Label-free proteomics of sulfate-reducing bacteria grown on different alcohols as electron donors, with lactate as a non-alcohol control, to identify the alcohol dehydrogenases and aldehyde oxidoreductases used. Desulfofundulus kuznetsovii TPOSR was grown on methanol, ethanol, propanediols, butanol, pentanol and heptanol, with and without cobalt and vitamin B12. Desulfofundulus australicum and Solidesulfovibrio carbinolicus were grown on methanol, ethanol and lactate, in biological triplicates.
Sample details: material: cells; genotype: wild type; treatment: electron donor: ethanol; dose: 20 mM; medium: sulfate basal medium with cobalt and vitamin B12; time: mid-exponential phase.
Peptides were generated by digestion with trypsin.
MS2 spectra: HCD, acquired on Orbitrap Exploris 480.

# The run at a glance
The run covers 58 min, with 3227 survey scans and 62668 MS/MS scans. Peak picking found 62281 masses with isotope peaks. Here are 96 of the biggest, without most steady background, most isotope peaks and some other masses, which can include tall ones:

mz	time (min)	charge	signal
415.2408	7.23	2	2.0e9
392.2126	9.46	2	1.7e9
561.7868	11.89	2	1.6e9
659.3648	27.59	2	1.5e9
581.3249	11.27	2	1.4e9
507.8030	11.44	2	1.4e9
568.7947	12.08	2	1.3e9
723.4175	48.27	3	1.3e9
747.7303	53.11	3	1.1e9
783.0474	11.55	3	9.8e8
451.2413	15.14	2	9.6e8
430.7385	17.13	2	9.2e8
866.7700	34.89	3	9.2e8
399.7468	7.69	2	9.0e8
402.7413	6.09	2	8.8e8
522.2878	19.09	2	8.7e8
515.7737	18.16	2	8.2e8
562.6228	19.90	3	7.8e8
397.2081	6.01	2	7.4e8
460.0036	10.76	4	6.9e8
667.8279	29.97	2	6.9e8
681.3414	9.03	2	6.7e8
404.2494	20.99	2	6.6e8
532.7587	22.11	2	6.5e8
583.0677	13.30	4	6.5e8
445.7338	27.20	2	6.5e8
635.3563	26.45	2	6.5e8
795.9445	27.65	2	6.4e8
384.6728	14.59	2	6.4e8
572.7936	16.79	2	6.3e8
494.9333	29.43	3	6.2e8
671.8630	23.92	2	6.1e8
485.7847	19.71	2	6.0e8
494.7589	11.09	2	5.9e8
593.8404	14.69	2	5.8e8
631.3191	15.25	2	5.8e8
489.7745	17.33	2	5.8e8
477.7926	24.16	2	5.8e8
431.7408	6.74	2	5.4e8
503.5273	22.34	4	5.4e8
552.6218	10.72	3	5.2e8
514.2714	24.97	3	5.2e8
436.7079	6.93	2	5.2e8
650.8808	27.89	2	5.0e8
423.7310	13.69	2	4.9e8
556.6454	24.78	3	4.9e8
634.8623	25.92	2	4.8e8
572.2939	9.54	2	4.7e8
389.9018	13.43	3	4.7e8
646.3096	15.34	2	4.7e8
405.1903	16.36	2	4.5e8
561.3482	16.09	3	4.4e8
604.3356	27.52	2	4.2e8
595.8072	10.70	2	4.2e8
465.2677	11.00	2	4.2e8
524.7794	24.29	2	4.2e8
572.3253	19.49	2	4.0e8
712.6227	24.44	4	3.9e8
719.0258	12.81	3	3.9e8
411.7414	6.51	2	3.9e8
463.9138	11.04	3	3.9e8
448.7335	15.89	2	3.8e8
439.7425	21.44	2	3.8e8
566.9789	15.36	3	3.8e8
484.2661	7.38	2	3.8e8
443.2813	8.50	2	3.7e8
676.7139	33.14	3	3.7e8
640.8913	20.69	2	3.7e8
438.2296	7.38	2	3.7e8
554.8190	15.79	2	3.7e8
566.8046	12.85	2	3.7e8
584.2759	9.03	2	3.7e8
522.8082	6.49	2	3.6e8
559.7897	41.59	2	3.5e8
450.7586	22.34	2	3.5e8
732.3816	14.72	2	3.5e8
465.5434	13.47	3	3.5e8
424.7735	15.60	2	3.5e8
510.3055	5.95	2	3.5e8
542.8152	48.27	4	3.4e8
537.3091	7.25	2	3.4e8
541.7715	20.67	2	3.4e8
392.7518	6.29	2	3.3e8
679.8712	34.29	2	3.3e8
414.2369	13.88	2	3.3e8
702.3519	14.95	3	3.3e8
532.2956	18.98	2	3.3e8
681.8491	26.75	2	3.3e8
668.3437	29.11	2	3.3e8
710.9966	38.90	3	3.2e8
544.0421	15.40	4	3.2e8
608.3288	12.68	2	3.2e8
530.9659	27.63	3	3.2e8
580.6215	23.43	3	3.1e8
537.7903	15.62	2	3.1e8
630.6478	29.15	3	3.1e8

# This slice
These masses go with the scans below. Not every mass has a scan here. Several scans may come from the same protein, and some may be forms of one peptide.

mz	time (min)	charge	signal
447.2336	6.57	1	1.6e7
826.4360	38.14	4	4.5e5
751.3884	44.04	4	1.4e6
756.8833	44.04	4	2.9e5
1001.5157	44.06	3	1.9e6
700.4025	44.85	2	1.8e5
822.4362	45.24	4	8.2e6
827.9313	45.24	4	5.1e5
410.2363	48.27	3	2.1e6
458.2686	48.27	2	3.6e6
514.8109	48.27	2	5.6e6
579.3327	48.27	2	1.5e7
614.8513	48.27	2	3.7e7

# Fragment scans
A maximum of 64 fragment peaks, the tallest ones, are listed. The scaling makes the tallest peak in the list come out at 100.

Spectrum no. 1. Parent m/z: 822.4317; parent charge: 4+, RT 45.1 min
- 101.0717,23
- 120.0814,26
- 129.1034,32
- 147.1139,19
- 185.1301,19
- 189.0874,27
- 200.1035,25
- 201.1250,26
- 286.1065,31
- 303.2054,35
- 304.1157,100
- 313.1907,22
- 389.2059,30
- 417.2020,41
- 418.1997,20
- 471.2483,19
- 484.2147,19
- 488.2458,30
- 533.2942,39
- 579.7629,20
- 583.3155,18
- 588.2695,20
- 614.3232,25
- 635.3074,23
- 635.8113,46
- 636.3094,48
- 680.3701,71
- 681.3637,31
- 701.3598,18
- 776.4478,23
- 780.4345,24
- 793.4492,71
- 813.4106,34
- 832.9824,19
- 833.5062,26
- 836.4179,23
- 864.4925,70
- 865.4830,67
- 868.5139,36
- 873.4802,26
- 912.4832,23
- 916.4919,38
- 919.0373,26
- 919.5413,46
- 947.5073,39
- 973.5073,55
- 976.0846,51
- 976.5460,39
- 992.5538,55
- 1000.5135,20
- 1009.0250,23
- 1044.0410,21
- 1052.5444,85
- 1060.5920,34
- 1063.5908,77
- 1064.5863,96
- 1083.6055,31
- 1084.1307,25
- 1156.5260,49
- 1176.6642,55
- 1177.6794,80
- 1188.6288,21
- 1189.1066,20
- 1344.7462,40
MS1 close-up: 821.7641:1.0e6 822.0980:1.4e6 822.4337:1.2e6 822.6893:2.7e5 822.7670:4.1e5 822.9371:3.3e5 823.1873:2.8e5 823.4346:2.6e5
Potential peptides: {"DQKEIAQVGTISANSDATIGNIIAEAMNKVGK": "highly likely, 90%"}
From: Chaperonin GroEL (groL, A0A4V0YRB5, Solidesulfovibrio carbinolicus)
Assigned peaks: imm(Q) at 101.0717 | y1-H2O at 129.1034 | y1 at 147.1139 | y3 at 303.2054 | internal IAQ at 313.1907 | b4-NH3 at 484.2147 | b11-H2O²⁺ at 583.3155 | b5 at 614.3232 | b7 at 813.4106 | b8 at 912.4832 | y18²⁺ at 916.4919 | y9 at 947.5073 | y19²⁺ at 973.5073 | b20²⁺ at 1000.5135 | y20²⁺ at 1009.0250 | y21-NH3²⁺ at 1044.0410 | y21²⁺ at 1052.5444 | y10 at 1060.5920 | y13 at 1344.7462

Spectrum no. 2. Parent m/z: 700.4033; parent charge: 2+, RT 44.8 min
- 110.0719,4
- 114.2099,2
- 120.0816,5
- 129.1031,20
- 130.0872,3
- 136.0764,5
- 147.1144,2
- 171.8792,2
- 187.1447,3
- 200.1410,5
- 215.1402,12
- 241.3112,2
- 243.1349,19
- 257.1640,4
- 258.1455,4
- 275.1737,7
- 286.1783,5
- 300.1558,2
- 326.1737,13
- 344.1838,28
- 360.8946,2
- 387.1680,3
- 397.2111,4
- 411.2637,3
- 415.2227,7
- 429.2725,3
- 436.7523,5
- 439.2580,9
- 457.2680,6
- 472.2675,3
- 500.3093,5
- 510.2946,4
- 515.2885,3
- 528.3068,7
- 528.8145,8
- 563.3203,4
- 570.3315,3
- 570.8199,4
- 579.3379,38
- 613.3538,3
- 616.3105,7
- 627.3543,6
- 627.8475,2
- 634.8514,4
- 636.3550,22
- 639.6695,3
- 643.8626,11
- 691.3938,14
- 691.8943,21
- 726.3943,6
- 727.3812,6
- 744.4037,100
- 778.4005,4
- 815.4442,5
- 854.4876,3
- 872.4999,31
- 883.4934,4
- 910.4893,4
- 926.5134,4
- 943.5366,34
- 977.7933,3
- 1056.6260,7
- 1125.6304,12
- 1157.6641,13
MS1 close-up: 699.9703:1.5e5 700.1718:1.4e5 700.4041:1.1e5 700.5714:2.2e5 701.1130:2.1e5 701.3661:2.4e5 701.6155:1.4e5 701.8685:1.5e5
Potential peptides: {"LETLAKPTRDQK": "almost certain, 99%"}
From: Chaperonin GroEL (groL, A0A4V0YRB5, Solidesulfovibrio carbinolicus)
Assigned peaks: y1-H2O at 129.1031 | y1-NH3 at 130.0872 | y1 at 147.1144 | internal AK at 200.1410 | a2 at 215.1402 | b2 at 243.1349 | y2-H2O at 257.1640 | y2-NH3 at 258.1455 | y2 at 275.1737 | internal TLA at 286.1783 | b3-H2O at 326.1737 | b3 at 344.1838 | internal ETLA at 415.2227 | a4 at 429.2725 | y7²⁺ at 436.7523 | b4-H2O at 439.2580 | b4 at 457.2680 | y8²⁺ at 472.2675 | a5 at 500.3093 | b5-H2O at 510.2946 | b5 at 528.3068 | y9²⁺ at 528.8145 | b10²⁺ at 563.3203 | y10-H2O²⁺ at 570.3315 | y10-NH3²⁺ at 570.8199 | y10²⁺ at 579.3379 | b11²⁺ at 627.3543 | y11-H2O²⁺ at 634.8514 | y11²⁺ at 643.8626 | prec-H2O²⁺ at 691.3938 | prec-NH3²⁺ at 691.8943 | y6-H2O at 726.3943 | y6-NH3 at 727.3812 | y6 at 744.4037 | y7 at 872.4999 | y8-NH3 at 926.5134 | y8 at 943.5366 | y9 at 1056.6260 | b10 at 1125.6304 | y10 at 1157.6641

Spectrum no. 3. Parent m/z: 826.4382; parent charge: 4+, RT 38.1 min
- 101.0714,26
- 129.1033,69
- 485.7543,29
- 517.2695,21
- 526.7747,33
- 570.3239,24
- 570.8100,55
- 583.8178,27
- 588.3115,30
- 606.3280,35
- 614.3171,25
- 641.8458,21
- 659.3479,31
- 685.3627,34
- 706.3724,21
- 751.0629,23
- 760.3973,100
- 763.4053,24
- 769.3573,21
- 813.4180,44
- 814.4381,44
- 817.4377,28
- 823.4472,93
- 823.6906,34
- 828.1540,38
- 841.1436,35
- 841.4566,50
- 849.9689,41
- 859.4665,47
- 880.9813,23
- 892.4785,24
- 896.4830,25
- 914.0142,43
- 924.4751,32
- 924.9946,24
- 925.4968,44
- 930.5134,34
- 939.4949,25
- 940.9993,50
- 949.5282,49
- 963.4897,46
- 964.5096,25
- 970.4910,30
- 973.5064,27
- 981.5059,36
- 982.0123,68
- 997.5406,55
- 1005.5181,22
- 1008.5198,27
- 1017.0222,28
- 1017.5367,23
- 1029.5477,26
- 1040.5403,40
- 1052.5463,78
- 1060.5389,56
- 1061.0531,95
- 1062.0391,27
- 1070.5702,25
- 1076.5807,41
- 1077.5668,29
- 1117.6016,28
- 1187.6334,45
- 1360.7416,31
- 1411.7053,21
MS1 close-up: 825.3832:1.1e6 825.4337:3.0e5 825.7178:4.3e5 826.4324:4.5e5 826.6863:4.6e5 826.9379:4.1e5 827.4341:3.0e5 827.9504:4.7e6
Against scan 1, this peptide measures about 16.03 Da heavier. Recurring here: that scan's b5 and b7. Moved by the same mass, divided by the ion's charge: that scan's y19²⁺ to 981.5059, y20²⁺ to 1017.0222, y21²⁺ to 1060.5389.
Potential peptides: {"DQKEIAQVGTISANSDATIGNIIAEAM[Oxidation]NKVGK": "highly likely, 90%"}
From: Chaperonin GroEL (groL, A0A4V0YRB5, Solidesulfovibrio carbinolicus)
Assigned peaks: imm(Q) at 101.0714 | y1-H2O at 129.1033 | b10-H2O²⁺ at 526.7747 | b11-NH3²⁺ at 583.8178 | b5 at 614.3171 | b6 at 685.3627 | y7 at 763.4053 | b7 at 813.4180 | y16-H2O²⁺ at 814.4381 | y16²⁺ at 823.4472 | y17²⁺ at 880.9813 | y18-CH4SO²⁺ at 892.4785 | y18²⁺ at 924.4751 | y9 at 963.4897 | y19²⁺ at 981.5059 | y19²⁺ iso1 at 982.0123 | y20-NH3²⁺ at 1008.5198 | y20²⁺ at 1017.0222 | b10-H2O at 1052.5463 | y21²⁺ at 1060.5389 | y10 at 1076.5807 | y13 at 1360.7416

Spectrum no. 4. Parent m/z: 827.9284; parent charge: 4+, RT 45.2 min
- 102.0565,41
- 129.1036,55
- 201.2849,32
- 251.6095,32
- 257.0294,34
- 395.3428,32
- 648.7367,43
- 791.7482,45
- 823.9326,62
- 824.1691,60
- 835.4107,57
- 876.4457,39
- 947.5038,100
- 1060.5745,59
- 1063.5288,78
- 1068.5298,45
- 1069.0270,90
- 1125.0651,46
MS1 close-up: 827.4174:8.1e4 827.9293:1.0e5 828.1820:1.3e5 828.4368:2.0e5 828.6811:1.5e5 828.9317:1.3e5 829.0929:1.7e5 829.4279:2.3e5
Potential peptides: {"DQKEIAQVGTISANSDATIGNIIAEAMNKVGK and a sodium ion in place of a proton (+21.982 Da), position not fixed by the fragments": "about even, 40%", "other": "about even, 60%"}
From: Chaperonin GroEL (groL, A0A4V0YRB5, Solidesulfovibrio carbinolicus), if the peptide is right
Assigned peaks: imm(E) at 102.0565 | y1-H2O at 129.1036 | y8 at 876.4457 | y9 at 947.5038 | y10 at 1060.5745 | y21²⁺ at 1063.5288 | b21²⁺ at 1068.5298 | b21²⁺ iso1 at 1069.0270 | b22²⁺ at 1125.0651

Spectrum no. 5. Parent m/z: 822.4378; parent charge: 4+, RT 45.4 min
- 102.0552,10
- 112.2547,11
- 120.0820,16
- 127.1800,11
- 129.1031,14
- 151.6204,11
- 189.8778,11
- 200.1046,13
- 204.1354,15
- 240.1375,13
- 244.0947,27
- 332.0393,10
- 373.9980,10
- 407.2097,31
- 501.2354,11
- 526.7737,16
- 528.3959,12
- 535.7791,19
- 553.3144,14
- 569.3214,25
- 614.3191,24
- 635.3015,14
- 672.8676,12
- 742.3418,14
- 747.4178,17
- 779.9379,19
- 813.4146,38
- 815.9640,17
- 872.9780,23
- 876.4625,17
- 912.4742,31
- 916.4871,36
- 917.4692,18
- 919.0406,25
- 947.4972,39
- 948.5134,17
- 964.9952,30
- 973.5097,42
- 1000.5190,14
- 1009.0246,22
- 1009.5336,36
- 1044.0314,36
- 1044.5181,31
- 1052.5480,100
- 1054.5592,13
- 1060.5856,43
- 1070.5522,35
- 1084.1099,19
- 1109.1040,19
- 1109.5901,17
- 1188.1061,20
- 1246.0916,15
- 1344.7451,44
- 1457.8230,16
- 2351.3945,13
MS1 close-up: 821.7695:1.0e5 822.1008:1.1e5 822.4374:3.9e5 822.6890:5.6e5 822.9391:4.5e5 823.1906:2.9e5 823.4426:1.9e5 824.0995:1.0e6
The same precursor as scan 1 and at about the same time. The peaks in common include that scan's b20²⁺, y9, y10, y13, y18²⁺, y19²⁺, y20²⁺ and y21²⁺.
Potential peptides: {"DQKEIAQVGTISANSDATIGNIIAEAMNKVGK": "almost certain, 99%"}
From: Chaperonin GroEL (groL, A0A4V0YRB5, Solidesulfovibrio carbinolicus)
Assigned peaks: imm(E) at 102.0552 | y1-H2O at 129.1031 | internal AQ at 200.1046 | y2 at 204.1354 | b2 at 244.0947 | b7²⁺ at 407.2097 | b4 at 501.2354 | b10-H2O²⁺ at 526.7737 | b10²⁺ at 535.7791 | b5 at 614.3191 | y13²⁺ at 672.8676 | y7 at 747.4178 | y15²⁺ at 779.9379 | b7 at 813.4146 | y17²⁺ at 872.9780 | y8 at 876.4625 | b8 at 912.4742 | y18²⁺ at 916.4871 | y9 at 947.4972 | y19-NH3²⁺ at 964.9952 | y19²⁺ at 973.5097 | b20²⁺ at 1000.5190 | y20²⁺ at 1009.0246 | y20²⁺ iso1 at 1009.5336 | y21-NH3²⁺ at 1044.0314 | y21²⁺ at 1052.5480 | y10 at 1060.5856 | b10 at 1070.5522 | y24²⁺ at 1188.1061 | y13 at 1344.7451 | y14 at 1457.8230

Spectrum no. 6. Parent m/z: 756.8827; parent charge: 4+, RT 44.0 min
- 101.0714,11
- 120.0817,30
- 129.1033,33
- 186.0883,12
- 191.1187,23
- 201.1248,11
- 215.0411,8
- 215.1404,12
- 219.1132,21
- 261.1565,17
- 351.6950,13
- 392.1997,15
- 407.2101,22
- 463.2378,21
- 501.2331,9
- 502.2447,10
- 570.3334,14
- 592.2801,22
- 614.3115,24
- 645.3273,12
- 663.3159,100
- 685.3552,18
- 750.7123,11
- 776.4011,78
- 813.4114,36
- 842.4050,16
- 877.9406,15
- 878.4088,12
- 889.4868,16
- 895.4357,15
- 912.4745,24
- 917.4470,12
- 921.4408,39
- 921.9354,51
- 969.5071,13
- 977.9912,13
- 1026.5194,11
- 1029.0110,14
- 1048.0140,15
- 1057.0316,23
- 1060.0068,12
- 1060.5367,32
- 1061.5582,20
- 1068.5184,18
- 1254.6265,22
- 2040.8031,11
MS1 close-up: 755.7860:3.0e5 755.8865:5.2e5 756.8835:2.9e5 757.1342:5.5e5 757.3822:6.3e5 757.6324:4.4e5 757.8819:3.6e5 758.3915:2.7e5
Relative to scan 1, this peptide measures about 262.20 Da lighter. The peaks in common include scan 1's b5, b7 and b8. Shifted by that mass, divided by the ion's charge: that scan's y19²⁺ to 842.4050 (y16²⁺ here), y21²⁺ to 921.4408 (y18²⁺ here).
Potential peptides: {"DQKEIAQVGTISANSDATIGNIIAEAMNK, carrying a sodium ion in place of a proton (+21.982 Da) at an undetermined site": "highly likely, 90%"}
From: Chaperonin GroEL (groL, A0A4V0YRB5, Solidesulfovibrio carbinolicus)
Assigned peaks: imm(Q) at 101.0714 | y1-H2O at 129.1033 | internal AN at 186.0883 | internal IS at 201.1248 | internal TI at 215.1404 | y2 at 261.1565 | y3 at 392.1997 | b7²⁺ at 407.2101 | y4 at 463.2378 | b4 at 501.2331 | y5 at 592.2801 | b5 at 614.3115 | y6 at 663.3159 | b6 at 685.3552 | y7 at 776.4011 | b7 at 813.4114 | y16²⁺ at 842.4050 | y8 at 889.4868 | b8 at 912.4745 | b18-H2O²⁺ at 917.4470 | y18²⁺ at 921.4408 | y18²⁺ iso1 at 921.9354 | b9 at 969.5071 | y19²⁺ at 977.9912 | y21-H2O²⁺ at 1048.0140 | y21²⁺ at 1057.0316 | b21-NH3²⁺ at 1060.0068 | y10 at 1060.5367 | b21²⁺ at 1068.5184

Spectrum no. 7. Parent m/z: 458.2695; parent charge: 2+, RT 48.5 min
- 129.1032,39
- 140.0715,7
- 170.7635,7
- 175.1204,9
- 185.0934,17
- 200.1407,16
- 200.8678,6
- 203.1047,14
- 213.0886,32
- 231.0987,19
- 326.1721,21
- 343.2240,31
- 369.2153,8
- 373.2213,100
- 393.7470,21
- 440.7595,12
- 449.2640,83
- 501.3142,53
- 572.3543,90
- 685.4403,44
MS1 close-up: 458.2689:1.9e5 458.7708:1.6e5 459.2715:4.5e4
Potential peptides: {"ETLAKPTR": "almost certain, 99%"}
From: Chaperonin GroEL (groL, A0A4V0YRB5, Solidesulfovibrio carbinolicus)
Assigned peaks: y1 at 175.1204 | internal AK at 200.1407 | a2 at 203.1047 | b2-H2O at 213.0886 | b2 at 231.0987 | b3-H2O at 326.1721 | y6²⁺ at 343.2240 | y3 at 373.2213 | y7²⁺ at 393.7470 | prec-H2O²⁺ at 449.2640 | y4 at 501.3142 | y5 at 572.3543 | y6 at 685.4403

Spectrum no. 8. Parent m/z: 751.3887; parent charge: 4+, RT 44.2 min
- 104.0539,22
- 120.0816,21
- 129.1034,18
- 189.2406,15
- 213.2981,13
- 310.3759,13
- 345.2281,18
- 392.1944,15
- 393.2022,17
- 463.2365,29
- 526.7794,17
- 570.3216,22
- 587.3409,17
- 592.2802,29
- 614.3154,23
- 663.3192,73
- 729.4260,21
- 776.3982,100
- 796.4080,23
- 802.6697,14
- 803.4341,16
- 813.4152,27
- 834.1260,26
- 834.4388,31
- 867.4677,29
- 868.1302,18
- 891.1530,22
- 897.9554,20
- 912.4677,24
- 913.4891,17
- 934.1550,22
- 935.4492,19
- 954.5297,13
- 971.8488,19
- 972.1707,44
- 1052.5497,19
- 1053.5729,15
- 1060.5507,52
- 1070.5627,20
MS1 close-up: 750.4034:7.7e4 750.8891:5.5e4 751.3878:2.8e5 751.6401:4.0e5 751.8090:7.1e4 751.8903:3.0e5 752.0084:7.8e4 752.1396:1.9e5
Against scan 6, this peptide measures about 21.98 Da lighter. Recurring here: scan 6's b7, b8, y3, y4, y5, y6, y7 and y10.
Potential peptides: {"DQKEIAQVGTISANSDATIGNIIAEAMNK": "highly likely, 90%"}
From: Chaperonin GroEL (groL, A0A4V0YRB5, Solidesulfovibrio carbinolicus)
Assigned peaks: imm(M) at 104.0539 | y1-H2O at 129.1034 | y3 at 392.1944 | y4 at 463.2365 | b10-H2O²⁺ at 526.7794 | y5 at 592.2802 | b5 at 614.3154 | y6 at 663.3192 | y7 at 776.3982 | b7 at 813.4152 | b8 at 912.4677 | b10-H2O at 1052.5497 | y10 at 1060.5507 | b10 at 1070.5627

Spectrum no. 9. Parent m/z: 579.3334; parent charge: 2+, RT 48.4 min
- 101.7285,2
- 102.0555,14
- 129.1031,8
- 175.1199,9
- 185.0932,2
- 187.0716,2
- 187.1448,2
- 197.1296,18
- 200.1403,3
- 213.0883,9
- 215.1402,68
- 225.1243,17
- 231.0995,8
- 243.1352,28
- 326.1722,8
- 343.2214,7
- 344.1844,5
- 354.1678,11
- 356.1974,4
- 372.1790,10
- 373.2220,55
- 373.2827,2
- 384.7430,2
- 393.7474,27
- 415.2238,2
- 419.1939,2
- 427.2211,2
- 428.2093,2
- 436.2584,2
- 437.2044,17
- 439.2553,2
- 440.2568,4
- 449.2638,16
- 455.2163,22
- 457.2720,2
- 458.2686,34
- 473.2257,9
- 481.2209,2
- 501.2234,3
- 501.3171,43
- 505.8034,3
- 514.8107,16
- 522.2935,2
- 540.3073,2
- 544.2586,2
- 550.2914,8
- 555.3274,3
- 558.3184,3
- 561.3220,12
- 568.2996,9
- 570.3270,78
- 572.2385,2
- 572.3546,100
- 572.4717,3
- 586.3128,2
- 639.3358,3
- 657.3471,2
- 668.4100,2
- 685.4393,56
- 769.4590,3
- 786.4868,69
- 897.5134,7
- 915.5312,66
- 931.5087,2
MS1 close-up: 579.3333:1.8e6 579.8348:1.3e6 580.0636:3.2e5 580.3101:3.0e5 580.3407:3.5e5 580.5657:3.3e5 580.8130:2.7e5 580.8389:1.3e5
Compared with scan 7, the neutral mass is about 242.13 Da heavier. The two peak together, so the shorter may have broken off the longer in the ion source. Shared peaks include that scan's y1, y3, y4, y5, y6, y6²⁺ and y7²⁺. Shifted by that mass: that scan's b2 to 473.2257 (b4 here).
Potential peptides: {"ELETLAKPTR": "almost certain, 99%"}
From: Chaperonin GroEL (groL, A0A4V0YRB5, Solidesulfovibrio carbinolicus)
Assigned peaks: a1 at 102.0555 | y1 at 175.1199 | internal AK at 200.1403 | internal ET-H2O at 213.0883 | a2 at 215.1402 | b2-H2O at 225.1243 | internal ET at 231.0995 | b2 at 243.1352 | y6²⁺ at 343.2214 | a3 at 344.1844 | b3-H2O at 354.1678 | y3-NH3 at 356.1974 | b3 at 372.1790 | y3 at 373.2220 | y7-H2O²⁺ at 384.7430 | y7²⁺ at 393.7474 | internal ETLA at 415.2238 | y8-H2O²⁺ at 449.2638 | b4-H2O at 455.2163 | y8²⁺ at 458.2686 | b4 at 473.2257 | y4 at 501.3171 | y9-H2O²⁺ at 505.8034 | y9²⁺ at 514.8107 | y5-NH3 at 555.3274 | a5 at 558.3184 | b5-H2O at 568.2996 | prec-H2O²⁺ at 570.3270 | y5 at 572.3546 | b5 at 586.3128 | b6-H2O at 639.3358 | b6 at 657.3471 | y6-NH3 at 668.4100 | y6 at 685.4393 | y7-NH3 at 769.4590 | y7 at 786.4868 | y8-H2O at 897.5134 | y8 at 915.5312

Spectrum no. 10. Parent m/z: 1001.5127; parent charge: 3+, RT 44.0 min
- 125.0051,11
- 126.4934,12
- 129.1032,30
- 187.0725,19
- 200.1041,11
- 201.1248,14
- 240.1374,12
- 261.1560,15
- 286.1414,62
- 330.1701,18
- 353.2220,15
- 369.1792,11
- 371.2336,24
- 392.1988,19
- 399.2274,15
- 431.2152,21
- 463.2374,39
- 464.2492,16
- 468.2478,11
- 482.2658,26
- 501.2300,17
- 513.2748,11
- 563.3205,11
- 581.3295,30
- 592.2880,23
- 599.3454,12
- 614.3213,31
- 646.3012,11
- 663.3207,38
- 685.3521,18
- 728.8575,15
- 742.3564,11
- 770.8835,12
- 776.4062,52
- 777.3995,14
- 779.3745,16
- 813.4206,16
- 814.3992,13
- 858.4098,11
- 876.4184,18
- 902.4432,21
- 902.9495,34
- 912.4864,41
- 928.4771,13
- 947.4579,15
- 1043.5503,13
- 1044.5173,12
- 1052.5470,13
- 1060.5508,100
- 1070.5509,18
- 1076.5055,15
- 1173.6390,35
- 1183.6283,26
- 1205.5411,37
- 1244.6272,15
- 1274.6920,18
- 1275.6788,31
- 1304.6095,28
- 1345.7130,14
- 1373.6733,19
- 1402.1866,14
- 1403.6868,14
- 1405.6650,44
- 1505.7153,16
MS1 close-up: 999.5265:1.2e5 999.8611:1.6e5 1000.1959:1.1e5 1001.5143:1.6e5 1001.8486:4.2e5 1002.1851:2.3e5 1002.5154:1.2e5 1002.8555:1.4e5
Same neutral mass as scan 8, at another charge and at about the same time. Recurring here: that scan's b8, b10, y3, y4, y5, y6, y7 and y10.
Potential peptides: {"DQKEIAQVGTISANSDATIGNIIAEAMNK": "almost certain, 99%"}
From: Chaperonin GroEL (groL, A0A4V0YRB5, Solidesulfovibrio carbinolicus)
Assigned peaks: y1-H2O at 129.1032 | y2 at 261.1560 | internal KEI-H2O at 353.2220 | internal KEI at 371.2336 | y3 at 392.1988 | y4 at 463.2374 | b4 at 501.2300 | y5 at 592.2880 | b5 at 614.3213 | y6-NH3 at 646.3012 | y6 at 663.3207 | b6 at 685.3521 | y7 at 776.4062 | b7 at 813.4206 | y17-NH3²⁺ at 858.4098 | b8 at 912.4864 | b10-H2O at 1052.5470 | y10 at 1060.5508 | b10 at 1070.5509 | y11 at 1173.6390 | b11 at 1183.6283 | y12 at 1274.6920 | y13 at 1345.7130

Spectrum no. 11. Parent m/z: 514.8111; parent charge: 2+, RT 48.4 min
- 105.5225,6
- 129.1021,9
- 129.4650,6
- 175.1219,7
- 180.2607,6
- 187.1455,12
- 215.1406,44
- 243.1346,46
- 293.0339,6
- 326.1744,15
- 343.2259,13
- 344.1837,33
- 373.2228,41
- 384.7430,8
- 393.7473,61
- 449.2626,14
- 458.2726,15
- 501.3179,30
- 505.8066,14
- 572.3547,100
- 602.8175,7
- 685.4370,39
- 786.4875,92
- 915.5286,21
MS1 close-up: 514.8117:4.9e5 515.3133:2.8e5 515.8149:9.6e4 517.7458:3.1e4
Relative to scan 7, the neutral mass is about 113.08 Da heavier. The two peak together, so the shorter may have broken off the longer in the ion source. Recurring here: that scan's y1, y3, y4, y5, y6, y6²⁺ and y7²⁺. Shifted by that mass: that scan's b2 to 344.1837 (b3 here).
Potential peptides: {"LETLAKPTR": "almost certain, 99%"}
From: Chaperonin GroEL (groL, A0A4V0YRB5, Solidesulfovibrio carbinolicus)
Assigned peaks: y1 at 175.1219 | a2 at 215.1406 | b2 at 243.1346 | b3-H2O at 326.1744 | y6²⁺ at 343.2259 | b3 at 344.1837 | y3 at 373.2228 | y7-H2O²⁺ at 384.7430 | y7²⁺ at 393.7473 | y8-H2O²⁺ at 449.2626 | y8²⁺ at 458.2726 | y4 at 501.3179 | prec-H2O²⁺ at 505.8066 | y5 at 572.3547 | y6 at 685.4370 | y7 at 786.4875 | y8 at 915.5286

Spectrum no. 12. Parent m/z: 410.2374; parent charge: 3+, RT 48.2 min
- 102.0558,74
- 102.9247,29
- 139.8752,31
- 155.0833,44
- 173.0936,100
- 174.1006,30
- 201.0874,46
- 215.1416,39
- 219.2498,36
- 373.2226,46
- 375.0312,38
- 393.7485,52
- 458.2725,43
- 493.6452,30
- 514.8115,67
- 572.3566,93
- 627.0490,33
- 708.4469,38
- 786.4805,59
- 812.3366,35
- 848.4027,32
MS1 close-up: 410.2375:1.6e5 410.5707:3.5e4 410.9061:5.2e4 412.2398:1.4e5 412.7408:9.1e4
Compared with scan 9, this peptide measures about 71.04 Da heavier. The two peak together, so the shorter may have broken off the longer in the ion source. Recurring here: scan 9's y3, y5, y7, y7²⁺, y8²⁺ and y9²⁺.
Potential peptides: {"AELETLAKPTR": "almost certain, 99%"}
From: Chaperonin GroEL (groL, A0A4V0YRB5, Solidesulfovibrio carbinolicus)
Assigned peaks: imm(E) at 102.0558 | a2 at 173.0936 | b2 at 201.0874 | internal TL at 215.1416 | y3 at 373.2226 | y7²⁺ at 393.7485 | y8²⁺ at 458.2725 | y9²⁺ at 514.8115 | y5 at 572.3566 | y7 at 786.4805

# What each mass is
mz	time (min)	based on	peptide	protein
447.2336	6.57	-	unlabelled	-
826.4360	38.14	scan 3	DQKEIAQVGTISANSDATIGNIIAEAM[Oxidation]NKVGK	groL
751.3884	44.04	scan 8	DQKEIAQVGTISANSDATIGNIIAEAMNK	groL
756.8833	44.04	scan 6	DQKEIAQVGTISANSDATIGNIIAEAMNK with a sodium ion in place of a proton (+21.982 Da) (unlocalised)	groL
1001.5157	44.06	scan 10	DQKEIAQVGTISANSDATIGNIIAEAMNK	groL
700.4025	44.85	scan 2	LETLAKPTRDQK	groL
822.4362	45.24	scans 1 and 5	DQKEIAQVGTISANSDATIGNIIAEAMNKVGK	groL
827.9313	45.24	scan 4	DQKEIAQVGTISANSDATIGNIIAEAMNKVGK + a sodium ion in place of a proton (+21.982 Da) (site open) (only a guess)	groL, if the peptide is right
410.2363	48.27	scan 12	AELETLAKPTR	groL
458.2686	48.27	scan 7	ETLAKPTR	groL
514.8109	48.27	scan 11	LETLAKPTR	groL
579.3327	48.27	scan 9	ELETLAKPTR	groL
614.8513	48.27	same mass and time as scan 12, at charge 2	AELETLAKPTR	groL

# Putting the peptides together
- Scans 1, 2, 3, 5, 6, 7, 8, 9, 10, 11 and 12: 7 peptides of Chaperonin GroEL (groL, A0A4V0YRB5, Solidesulfovibrio carbinolicus). These scans cover residues 129-171 of its 546 residues. Scan 4 may belong here too.